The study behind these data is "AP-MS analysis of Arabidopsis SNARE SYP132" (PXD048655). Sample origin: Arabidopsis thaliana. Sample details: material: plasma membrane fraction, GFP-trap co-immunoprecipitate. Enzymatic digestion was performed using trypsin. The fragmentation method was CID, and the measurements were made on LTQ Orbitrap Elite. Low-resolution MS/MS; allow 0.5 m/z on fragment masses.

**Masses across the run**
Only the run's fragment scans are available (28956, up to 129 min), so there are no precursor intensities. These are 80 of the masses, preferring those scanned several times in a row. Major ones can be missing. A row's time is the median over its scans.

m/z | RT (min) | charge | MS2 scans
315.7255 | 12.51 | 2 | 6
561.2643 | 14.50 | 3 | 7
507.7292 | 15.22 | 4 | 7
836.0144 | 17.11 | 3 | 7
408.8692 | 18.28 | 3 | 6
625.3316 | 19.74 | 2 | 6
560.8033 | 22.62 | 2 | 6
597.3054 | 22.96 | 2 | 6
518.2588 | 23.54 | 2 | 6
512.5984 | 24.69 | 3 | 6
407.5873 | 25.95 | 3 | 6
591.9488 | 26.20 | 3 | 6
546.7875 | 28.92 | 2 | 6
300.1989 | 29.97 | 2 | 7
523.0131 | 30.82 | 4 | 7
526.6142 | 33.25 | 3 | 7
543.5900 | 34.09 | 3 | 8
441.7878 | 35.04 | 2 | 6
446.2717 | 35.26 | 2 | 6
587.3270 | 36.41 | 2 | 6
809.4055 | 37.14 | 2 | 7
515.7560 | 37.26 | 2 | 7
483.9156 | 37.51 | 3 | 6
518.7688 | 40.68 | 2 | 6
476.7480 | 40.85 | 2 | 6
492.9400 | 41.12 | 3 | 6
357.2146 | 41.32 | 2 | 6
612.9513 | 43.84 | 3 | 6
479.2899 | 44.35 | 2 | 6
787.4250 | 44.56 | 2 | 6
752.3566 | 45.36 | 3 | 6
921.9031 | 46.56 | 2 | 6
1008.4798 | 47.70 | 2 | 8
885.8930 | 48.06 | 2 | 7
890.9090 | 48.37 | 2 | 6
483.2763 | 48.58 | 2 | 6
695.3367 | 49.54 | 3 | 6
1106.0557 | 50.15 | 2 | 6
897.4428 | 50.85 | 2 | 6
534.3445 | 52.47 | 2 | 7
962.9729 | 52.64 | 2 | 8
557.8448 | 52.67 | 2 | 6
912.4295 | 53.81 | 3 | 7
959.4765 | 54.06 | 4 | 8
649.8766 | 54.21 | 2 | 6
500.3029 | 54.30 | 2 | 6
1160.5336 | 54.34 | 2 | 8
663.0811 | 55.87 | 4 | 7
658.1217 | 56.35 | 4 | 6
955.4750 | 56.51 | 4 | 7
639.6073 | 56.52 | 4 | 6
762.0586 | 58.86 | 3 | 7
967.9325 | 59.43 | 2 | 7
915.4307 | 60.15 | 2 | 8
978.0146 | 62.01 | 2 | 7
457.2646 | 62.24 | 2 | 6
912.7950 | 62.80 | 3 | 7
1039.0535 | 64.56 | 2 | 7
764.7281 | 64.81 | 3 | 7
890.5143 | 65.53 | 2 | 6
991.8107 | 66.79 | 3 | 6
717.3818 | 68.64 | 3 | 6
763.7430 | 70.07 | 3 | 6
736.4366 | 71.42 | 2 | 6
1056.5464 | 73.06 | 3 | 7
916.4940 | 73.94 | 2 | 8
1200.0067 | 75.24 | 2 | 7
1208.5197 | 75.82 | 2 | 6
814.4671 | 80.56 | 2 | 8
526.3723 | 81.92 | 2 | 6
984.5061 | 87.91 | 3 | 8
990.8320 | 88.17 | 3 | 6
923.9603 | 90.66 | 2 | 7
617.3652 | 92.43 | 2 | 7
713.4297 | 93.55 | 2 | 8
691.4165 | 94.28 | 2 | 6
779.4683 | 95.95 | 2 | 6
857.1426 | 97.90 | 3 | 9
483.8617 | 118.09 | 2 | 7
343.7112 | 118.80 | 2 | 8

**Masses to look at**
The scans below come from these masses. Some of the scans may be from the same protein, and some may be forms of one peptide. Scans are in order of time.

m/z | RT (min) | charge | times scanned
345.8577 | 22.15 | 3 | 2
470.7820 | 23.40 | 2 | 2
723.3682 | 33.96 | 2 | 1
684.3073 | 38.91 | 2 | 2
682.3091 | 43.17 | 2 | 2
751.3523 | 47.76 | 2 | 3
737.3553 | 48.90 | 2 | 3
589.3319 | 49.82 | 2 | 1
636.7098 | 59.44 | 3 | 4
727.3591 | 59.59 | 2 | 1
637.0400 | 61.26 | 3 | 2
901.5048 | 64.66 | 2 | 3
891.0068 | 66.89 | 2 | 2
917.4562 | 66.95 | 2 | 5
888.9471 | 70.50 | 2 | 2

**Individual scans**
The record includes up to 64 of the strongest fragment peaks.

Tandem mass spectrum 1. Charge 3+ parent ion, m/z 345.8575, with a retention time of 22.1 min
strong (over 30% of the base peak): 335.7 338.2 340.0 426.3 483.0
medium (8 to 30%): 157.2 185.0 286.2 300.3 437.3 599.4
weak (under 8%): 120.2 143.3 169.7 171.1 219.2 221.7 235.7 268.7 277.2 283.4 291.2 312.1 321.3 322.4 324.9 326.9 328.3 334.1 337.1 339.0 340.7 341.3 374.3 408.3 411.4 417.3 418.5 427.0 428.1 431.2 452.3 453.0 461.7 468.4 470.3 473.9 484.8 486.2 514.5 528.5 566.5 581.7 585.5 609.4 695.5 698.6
Peptide call: ALREEVYR [very high, 99%]
From: Organellar oligopeptidase A, chloroplastic/mitochondrial (OOP, Q94AM1) (or a close relative)
Fragment assignments: a2 or y1-H2O at 157.2, b2 at 185.0, y3++ at 219.2, b4++ at 235.7, b5++ at 300.3, y2 at 338.2, p-H2O+++ at 340.0, b3 at 341.3, y6++ at 426.3, y3 at 437.3, y7++ at 483.0, b5 at 599.4, b6 at 698.6

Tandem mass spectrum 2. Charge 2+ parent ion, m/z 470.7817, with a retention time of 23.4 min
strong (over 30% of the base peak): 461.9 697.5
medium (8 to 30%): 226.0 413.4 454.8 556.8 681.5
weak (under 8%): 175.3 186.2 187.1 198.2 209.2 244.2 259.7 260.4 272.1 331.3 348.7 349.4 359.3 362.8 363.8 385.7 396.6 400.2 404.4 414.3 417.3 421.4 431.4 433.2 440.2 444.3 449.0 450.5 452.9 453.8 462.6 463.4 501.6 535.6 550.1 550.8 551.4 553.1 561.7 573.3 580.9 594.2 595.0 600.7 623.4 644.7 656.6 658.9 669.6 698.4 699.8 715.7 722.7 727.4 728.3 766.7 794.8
Peptide call: DKPVGLGVR [high, 90%]
From: Peroxiredoxin-2E, chloroplastic (PRXIIE, Q949U7)
Fragment assignments: b2-H2O at 226.0, b2 at 244.2, y7++ at 349.4, y8++ at 413.4, p-H2O++ at 461.9, y5 at 501.6, y7 at 697.5, y7 isotope at 698.4, b8 at 766.7

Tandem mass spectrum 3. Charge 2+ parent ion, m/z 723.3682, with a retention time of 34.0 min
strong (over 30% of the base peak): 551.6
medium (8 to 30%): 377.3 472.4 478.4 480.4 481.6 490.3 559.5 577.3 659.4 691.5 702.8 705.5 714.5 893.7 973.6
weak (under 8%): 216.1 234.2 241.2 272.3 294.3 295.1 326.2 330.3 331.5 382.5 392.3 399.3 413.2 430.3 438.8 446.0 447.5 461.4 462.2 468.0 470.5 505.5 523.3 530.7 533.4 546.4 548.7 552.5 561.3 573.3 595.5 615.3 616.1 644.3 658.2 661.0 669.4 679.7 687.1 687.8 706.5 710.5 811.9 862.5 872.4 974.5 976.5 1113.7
Peptide call: VIFITGTDEHGEK [high, 90%]
From: Methionine--tRNA ligase, chloroplastic/mitochondrial (OVA1, Q9M2T9)
Fragment assignments: y9-H2O++ at 478.4, a5 at 546.4, y8 at 872.4, y9 at 973.6, y9 isotope at 974.5, b9 at 976.5, b10 at 1113.7

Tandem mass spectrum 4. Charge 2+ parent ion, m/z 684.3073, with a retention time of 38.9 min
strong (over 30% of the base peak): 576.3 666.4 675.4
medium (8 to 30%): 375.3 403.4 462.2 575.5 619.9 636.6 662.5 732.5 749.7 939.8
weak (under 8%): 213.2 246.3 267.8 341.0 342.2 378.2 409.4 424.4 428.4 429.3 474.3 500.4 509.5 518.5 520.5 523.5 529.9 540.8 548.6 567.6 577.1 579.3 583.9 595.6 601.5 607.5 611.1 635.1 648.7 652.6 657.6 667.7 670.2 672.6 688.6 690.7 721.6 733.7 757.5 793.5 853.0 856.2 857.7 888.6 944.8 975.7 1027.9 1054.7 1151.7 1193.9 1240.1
Peptide call: ESPDW(kyn)SSLSEAR [high, 90%]
From: Organellar oligopeptidase A, chloroplastic/mitochondrial (OOP, Q94AM1)
Fragment assignments: y2 at 246.3, y3 at 375.3, y4 at 462.2, y5 at 575.5, y10++ at 576.3, b5-H2O at 601.5, y11++ at 619.9, y6 at 662.5, p-H2O++ at 675.4, y7-NH3 at 732.5, y7-NH3 isotope at 733.7, y7 at 749.7, b7 at 793.5, b8-H2O at 888.6, y8 at 939.8, b9-H2O at 975.7, y9 at 1054.7, y10 at 1151.7

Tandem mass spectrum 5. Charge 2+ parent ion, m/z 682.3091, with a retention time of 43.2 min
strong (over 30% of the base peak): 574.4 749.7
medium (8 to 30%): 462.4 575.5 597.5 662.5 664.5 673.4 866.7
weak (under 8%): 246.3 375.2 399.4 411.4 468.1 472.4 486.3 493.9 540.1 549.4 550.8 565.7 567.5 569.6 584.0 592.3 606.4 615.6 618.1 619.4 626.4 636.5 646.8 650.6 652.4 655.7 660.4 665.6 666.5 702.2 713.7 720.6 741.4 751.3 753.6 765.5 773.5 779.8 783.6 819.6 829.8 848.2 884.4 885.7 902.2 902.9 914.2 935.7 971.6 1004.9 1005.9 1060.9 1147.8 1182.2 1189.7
Compared with scan 4, this peptide measures about 4.00 Da lighter. Recurring here: scan 4's y2, y4, y5, y6 and y7. Shifted by that mass, divided by the ion's charge: scan 4's y8 to 935.7, y10 to 1147.8, y10++ to 574.4, y11++ to 618.1.
Peptide call: ESPDWSSLSEAR [very high, 99%]
From: Organellar oligopeptidase A, chloroplastic/mitochondrial (OOP, Q94AM1)
Fragment assignments: y2 at 246.3, b4-H2O at 411.4, y4 at 462.4, y10++ at 574.4, y5 at 575.5, b5-H2O at 597.5, b5 at 615.6, y11++ at 618.1, y6 at 662.5, p-H2O++ at 673.4, y7 at 749.7, y8 at 935.7, b9-H2O at 971.6, y10 at 1147.8, b11 at 1189.7

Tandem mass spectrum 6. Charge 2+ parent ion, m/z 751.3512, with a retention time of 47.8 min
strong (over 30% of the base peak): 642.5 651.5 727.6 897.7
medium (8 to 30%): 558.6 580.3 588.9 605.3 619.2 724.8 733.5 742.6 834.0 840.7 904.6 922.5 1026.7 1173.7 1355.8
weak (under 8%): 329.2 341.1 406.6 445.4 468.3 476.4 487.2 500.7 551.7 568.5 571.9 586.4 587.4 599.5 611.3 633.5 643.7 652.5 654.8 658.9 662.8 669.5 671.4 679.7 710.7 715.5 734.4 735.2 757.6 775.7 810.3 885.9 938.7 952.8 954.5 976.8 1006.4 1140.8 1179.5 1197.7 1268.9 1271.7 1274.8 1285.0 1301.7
Peptide call: SIQM(ox)EGLFW(diox)GASK [high, 90%]
From: Elongation factor 1-delta 1 (At1g30230, P48006) (or a close relative)
Fragment assignments: b3 at 329.2, b4 at 476.4, y5 at 580.3, b5 at 605.3, y11-H2O++ at 642.5, y11++ at 651.5, y6 at 727.6, p-H2O++ at 742.6, b7-H2O at 757.6, b7 at 775.7, y7 at 840.7, y8 at 897.7, b8-H2O at 904.6, b8 at 922.5, y9 at 1026.7, b9 at 1140.8, y10 at 1173.7, b10 at 1197.7, b11 at 1268.9, y11 at 1301.7, b12 at 1355.8

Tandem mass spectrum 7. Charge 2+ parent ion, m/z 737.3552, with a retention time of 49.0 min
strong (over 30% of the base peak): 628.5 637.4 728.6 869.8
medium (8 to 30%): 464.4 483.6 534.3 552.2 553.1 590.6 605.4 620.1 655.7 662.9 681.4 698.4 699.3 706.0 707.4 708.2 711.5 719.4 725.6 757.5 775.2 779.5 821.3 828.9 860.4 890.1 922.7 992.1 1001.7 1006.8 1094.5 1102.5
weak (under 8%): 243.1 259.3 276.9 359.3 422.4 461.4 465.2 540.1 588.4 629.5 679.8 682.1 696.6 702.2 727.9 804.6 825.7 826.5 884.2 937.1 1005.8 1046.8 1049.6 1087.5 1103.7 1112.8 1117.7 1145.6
Compared with scan 6, the neutral mass is about 27.99 Da lighter. The peaks in common include that scan's b5 and b8. Shifted by that mass: that scan's b9 to 1112.8, y5 to 552.2, y6 to 699.3, y8 to 869.8, y10 to 1145.6.
Peptide call: SIQM(ox)EGLFW(kyn)GASK [high, 90%]
From: Elongation factor 1-delta 1 (At1g30230, P48006) (or a close relative)
Fragment assignments: y5-H2O at 534.3, y5 at 552.2, y5 isotope at 553.1, b5-NH3 at 588.4, b5 at 605.4, y11-H2O++ at 628.5, y11++ at 637.4, y6-H2O at 681.4, y6 at 699.3, p-H2O++ at 728.6, b7-H2O at 757.5, y8 at 869.8, b8 at 922.7, b9-H2O at 1094.5, b9 at 1112.8, y10 at 1145.6

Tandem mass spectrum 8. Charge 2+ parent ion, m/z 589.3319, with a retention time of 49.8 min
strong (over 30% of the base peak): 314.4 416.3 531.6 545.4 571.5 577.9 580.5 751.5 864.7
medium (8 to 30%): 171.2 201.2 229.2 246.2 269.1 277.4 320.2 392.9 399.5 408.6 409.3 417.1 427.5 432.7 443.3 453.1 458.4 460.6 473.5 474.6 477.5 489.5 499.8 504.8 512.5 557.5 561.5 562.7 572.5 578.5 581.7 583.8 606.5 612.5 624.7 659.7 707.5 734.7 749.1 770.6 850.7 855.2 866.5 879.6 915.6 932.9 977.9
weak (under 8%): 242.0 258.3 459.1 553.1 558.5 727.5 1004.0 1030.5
Peptide call: SLILYGDGLAR [very high, 99%]
From: hypothetical protein (AT9943_LOCUS18922, A0A7G2FBZ1)
Fragment assignments: b3 at 314.4, a4 or y4-NH3 at 399.5, y4 at 416.3, y4 isotope at 417.1, b4 at 427.5, y5 at 531.6, p-H2O++ at 580.5, y7-NH3 or a7 at 734.7, y7 at 751.5, y8 at 864.7, b9 at 932.9, y9 at 977.9, b10 at 1004.0

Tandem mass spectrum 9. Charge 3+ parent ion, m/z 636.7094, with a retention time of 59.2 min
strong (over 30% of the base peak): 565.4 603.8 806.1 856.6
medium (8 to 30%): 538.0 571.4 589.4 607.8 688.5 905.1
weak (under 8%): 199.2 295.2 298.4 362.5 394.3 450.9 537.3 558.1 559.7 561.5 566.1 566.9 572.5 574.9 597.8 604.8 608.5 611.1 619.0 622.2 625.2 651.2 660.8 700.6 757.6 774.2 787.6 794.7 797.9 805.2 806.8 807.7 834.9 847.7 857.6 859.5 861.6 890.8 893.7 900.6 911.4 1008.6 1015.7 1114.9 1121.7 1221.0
Peptide call: VPTPNVSVVDLVVQVSKK [very high, 99%]
From: Glyceraldehyde-3-phosphate dehydrogenase GAPA1, chloroplastic (GAPA1, P25856) (or a close relative)
Fragment assignments: y8++ at 450.9, y15+++ at 538.0, y10++ at 558.1, b11++ at 561.5, y16-H2O+++ at 565.4, y5-H2O or y16+++ at 571.4, y5 at 589.4, y17+++ at 603.8, y11++ at 607.8, b6 at 608.5, b12++ at 611.1, y12++ at 651.2, y6 at 688.5, y13++ at 700.6, y14++ at 757.6, y7 at 787.6, y15++ at 806.1, y16-H2O++ at 847.7, y16++ at 856.6, y17++ at 905.1, b10 at 1008.6, y9 at 1015.7, b11 at 1121.7

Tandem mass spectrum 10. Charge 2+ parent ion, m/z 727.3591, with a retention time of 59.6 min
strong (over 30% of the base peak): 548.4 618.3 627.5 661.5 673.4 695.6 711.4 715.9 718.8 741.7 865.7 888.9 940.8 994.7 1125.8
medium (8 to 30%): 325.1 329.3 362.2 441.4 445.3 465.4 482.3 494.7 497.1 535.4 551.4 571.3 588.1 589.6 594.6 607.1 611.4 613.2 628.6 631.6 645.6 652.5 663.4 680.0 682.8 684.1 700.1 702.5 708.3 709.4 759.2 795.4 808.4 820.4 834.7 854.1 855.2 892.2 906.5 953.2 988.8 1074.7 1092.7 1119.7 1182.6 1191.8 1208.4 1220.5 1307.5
Against scan 7, the neutral mass is about 19.99 Da lighter. Moved by the same mass, divided by the ion's charge: scan 7's b9 to 1092.7, y10 to 1125.8, y11++ to 627.5.
Peptide call: SIQMEGLFWGASK [very high, 99%]
From: Elongation factor 1-delta 1 (At1g30230, P48006) (or a close relative)
Fragment assignments: b3 at 329.3, y4 at 362.2, y5 at 548.4, b5-H2O at 571.3, b5 at 589.6, y11++ at 627.5, y12++ at 684.1, y6 at 695.6, p-H2O++ at 718.8, y8 at 865.7, b8 at 906.5, y9 at 994.7, b9-H2O at 1074.7, b9 at 1092.7, y10 at 1125.8, b11 at 1220.5

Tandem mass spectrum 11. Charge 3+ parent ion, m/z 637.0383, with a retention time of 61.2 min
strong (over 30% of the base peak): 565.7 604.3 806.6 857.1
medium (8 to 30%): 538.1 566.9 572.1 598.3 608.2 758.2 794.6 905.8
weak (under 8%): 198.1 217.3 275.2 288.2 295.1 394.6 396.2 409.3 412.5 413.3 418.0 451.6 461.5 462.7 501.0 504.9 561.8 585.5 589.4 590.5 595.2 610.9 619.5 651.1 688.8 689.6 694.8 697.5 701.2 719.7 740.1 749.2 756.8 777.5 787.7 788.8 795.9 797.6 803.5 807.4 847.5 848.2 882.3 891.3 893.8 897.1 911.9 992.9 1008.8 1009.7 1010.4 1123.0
Peptide call: VPTPNVSVVDLVVQ(deam)VSKK [moderate, 75%]
From: Glyceraldehyde-3-phosphate dehydrogenase GAPA1, chloroplastic (GAPA1, P25856) (or a close relative), if the peptide is right
Fragment assignments: y2 at 275.2, y15+++ at 538.1, y16-H2O+++ at 565.7, y16+++ or y5-H2O at 572.1, y17-H2O+++ at 598.3, y17+++ at 604.3, b6 or y11++ at 608.2, y13++ at 701.2, y14++ at 758.2, b8 at 794.6, y15++ at 806.6, y16++ at 857.1, y17++ at 905.8

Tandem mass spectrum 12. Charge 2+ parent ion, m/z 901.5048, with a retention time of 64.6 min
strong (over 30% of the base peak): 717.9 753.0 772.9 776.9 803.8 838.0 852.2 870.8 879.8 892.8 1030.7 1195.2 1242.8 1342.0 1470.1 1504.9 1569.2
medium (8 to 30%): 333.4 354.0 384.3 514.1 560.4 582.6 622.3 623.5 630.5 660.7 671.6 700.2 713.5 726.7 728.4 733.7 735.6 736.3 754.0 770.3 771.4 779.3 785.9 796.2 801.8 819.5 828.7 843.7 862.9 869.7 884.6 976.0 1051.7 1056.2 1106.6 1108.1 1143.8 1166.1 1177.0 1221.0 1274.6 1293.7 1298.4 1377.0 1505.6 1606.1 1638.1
Against scan 9, this peptide measures about 106.11 Da lighter. Moved by the same mass, divided by the ion's charge: scan 9's y15++ to 753.0 (y14++ here), y16++ to 803.8 (y15++ here), y17++ to 852.2 (y16++ here).
Peptide call: VPTPNVSVVDLVVQVSK plus a sodium ion in place of a proton (+21.982 Da), site not determined [high, 90%]
From: Glyceraldehyde-3-phosphate dehydrogenase GAPA1, chloroplastic (GAPA1, P25856) (or a close relative)
Fragment assignments: y3 at 333.4, y5 at 560.4, y14++ at 753.0, y7 at 772.9, y15++ at 803.8, y16++ at 852.2, p-H2O++ at 892.8, b10 at 1030.7, y10 at 1108.1, b11 at 1143.8, y11-H2O at 1177.0, b12 at 1242.8, y12 at 1293.7, b13 at 1342.0, b14 at 1470.1, y14 at 1504.9, b15 at 1569.2, y15 at 1606.1, b16-H2O at 1638.1

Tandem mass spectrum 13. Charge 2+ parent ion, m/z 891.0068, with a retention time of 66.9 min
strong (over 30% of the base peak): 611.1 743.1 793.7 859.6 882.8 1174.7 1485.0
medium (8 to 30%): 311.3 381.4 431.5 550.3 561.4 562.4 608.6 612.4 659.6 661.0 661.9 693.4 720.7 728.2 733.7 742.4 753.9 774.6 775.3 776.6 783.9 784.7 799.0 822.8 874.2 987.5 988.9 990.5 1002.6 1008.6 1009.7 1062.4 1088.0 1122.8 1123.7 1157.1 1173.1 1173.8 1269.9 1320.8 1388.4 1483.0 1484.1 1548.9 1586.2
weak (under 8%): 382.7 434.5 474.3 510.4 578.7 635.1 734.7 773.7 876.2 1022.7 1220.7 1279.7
Peptide call: no confident match

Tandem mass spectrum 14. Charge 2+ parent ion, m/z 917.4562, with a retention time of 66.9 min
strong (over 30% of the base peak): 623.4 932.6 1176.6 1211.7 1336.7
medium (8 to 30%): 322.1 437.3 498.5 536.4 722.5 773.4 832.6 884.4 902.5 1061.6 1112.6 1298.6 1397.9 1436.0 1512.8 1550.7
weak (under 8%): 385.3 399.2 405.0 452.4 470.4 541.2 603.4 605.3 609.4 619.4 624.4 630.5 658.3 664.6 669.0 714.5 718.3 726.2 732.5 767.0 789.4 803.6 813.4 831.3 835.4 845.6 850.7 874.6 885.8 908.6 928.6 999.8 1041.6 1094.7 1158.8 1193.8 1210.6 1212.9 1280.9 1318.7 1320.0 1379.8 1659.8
Peptide call: GILDVC(cam)DEPLVSVDFR [very high, 99%]
From: Glyceraldehyde-3-phosphate dehydrogenase GAPA1, chloroplastic (GAPA1, P25856) (or a close relative)
Fragment assignments: y2 at 322.1, b4 at 399.2, y3 at 437.3, a5 at 470.4, b5 at 498.5, y4 at 536.4, y5-H2O at 605.3, y5 at 623.4, y5 isotope at 624.4, b6 at 658.3, y11++ at 669.0, y12++ at 718.3, y6 at 722.5, b7 at 773.4, y14++ at 832.6, y7 at 835.4, b8-H2O at 884.4, b8 at 902.5, p-H2O++ at 908.6, y8 at 932.6, y9 at 1061.6, b10 at 1112.6, y10-H2O at 1158.8, y10 at 1176.6, b11 at 1211.7, b12 at 1298.6, y11-H2O at 1318.7, y11 at 1336.7, b13-H2O at 1379.8, b13 at 1397.9, b14 at 1512.8, y13 at 1550.7, b15 at 1659.8

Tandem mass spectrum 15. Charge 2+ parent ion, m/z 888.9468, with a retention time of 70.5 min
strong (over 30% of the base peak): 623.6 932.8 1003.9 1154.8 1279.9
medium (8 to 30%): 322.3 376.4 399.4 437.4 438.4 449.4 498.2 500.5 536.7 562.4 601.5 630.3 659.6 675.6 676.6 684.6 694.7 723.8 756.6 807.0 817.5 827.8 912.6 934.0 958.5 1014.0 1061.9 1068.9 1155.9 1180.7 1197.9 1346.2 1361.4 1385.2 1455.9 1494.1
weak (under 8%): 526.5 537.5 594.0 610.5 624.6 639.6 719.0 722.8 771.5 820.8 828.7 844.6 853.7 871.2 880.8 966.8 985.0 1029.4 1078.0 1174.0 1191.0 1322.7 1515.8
Compared with scan 14, this peptide measures about 57.02 Da lighter. Recurring here: scan 14's b4, y2, y3, y4, y5, y6, y8 and y9. Shifted by that mass: scan 14's b6 to 601.5, b11 to 1154.8, b14 to 1455.9, y11 to 1279.9, y13 to 1494.1.
Peptide call: GILDVCDEPLVSVDFR [very high, 99%]
From: Glyceraldehyde-3-phosphate dehydrogenase GAPA1, chloroplastic (GAPA1, P25856) (or a close relative)
Fragment assignments: y2 at 322.3, b4 at 399.4, y3 at 437.4, y4 at 536.7, y4 isotope at 537.5, b6 at 601.5, y5 at 623.6, y5 isotope at 624.6, y6 at 722.8, y8 at 932.8, y8 isotope at 934.0, y9 at 1061.9, b11 at 1154.8, b11 isotope at 1155.9, y11 at 1279.9, b13-H2O at 1322.7, b14 at 1455.9, y13 at 1494.1

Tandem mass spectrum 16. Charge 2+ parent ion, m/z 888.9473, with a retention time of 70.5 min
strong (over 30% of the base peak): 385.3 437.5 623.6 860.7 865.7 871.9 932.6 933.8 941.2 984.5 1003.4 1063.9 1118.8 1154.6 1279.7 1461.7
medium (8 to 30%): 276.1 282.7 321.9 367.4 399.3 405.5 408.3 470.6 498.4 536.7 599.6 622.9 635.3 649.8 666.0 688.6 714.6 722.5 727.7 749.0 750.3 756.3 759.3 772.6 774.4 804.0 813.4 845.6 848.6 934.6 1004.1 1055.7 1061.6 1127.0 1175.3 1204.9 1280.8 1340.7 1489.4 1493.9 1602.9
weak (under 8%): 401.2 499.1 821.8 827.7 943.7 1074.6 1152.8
The same precursor as scan 15 and at about the same time. The peaks in common include that scan's b11, y3, y5, y6, y8, y9, y11 and y13.
Peptide call: GILDVCDEPLVSVDFR [very high, 99%]
From: Glyceraldehyde-3-phosphate dehydrogenase GAPA1, chloroplastic (GAPA1, P25856) (or a close relative)
Fragment assignments: b4 at 399.3, y3 at 437.5, b5 at 498.4, y5 at 623.6, y6 at 722.5, y14++ at 804.0, b8-H2O at 827.7, b8 at 845.6, y15++ at 860.7, y8 at 932.6, b10 at 1055.7, y9 at 1061.6, b11 at 1154.6, y11 at 1279.7, y11 isotope at 1280.8, b13 at 1340.7, y13 at 1493.9, b15 at 1602.9

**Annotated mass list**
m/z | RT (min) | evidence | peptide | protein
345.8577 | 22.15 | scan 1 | ALREEVYR | OOP (or a close relative)
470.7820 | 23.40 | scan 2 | DKPVGLGVR | PRXIIE
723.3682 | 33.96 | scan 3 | VIFITGTDEHGEK | OVA1
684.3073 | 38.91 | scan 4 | ESPDW(kyn)SSLSEAR | OOP
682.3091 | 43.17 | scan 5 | ESPDWSSLSEAR | OOP
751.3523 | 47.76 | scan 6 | SIQM(ox)EGLFW(diox)GASK | At1g30230 (or a close relative)
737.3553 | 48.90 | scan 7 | SIQM(ox)EGLFW(kyn)GASK | At1g30230 (or a close relative)
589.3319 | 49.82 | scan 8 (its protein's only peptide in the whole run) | SLILYGDGLAR | hypothetical protein (A0A7G2FBZ1) (rests on one peptide)
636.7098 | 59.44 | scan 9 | VPTPNVSVVDLVVQVSKK | GAPA1 (or a close relative)
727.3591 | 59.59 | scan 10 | SIQMEGLFWGASK | At1g30230 (or a close relative)
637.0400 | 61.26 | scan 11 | VPTPNVSVVDLVVQ(deam)VSKK (uncertain) | GAPA1 (or a close relative), if the peptide is right
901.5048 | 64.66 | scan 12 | VPTPNVSVVDLVVQVSK and a sodium ion in place of a proton (+21.982 Da), position not fixed by the fragments | GAPA1 (or a close relative)
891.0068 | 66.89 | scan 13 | not assigned | -
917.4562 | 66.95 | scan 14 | GILDVC(cam)DEPLVSVDFR | GAPA1 (or a close relative)
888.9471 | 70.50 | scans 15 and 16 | GILDVCDEPLVSVDFR | GAPA1 (or a close relative)

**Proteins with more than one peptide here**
- Scans 1, 4 and 5: 2 peptides of Organellar oligopeptidase A, chloroplastic/mitochondrial (OOP, Q94AM1). These scans cover residues 209-220 and 331-338 of its 791 residues. 1 of the peptides could also come from a close relative.
- Scans 9, 12, 14, 15 and 16: 3 peptides of Glyceraldehyde-3-phosphate dehydrogenase GAPA1, chloroplastic (GAPA1, P25856). These scans cover residues 295-312 and 332-347 of its 396 residues. Each could also come from a close relative. Scan 11 may belong here too.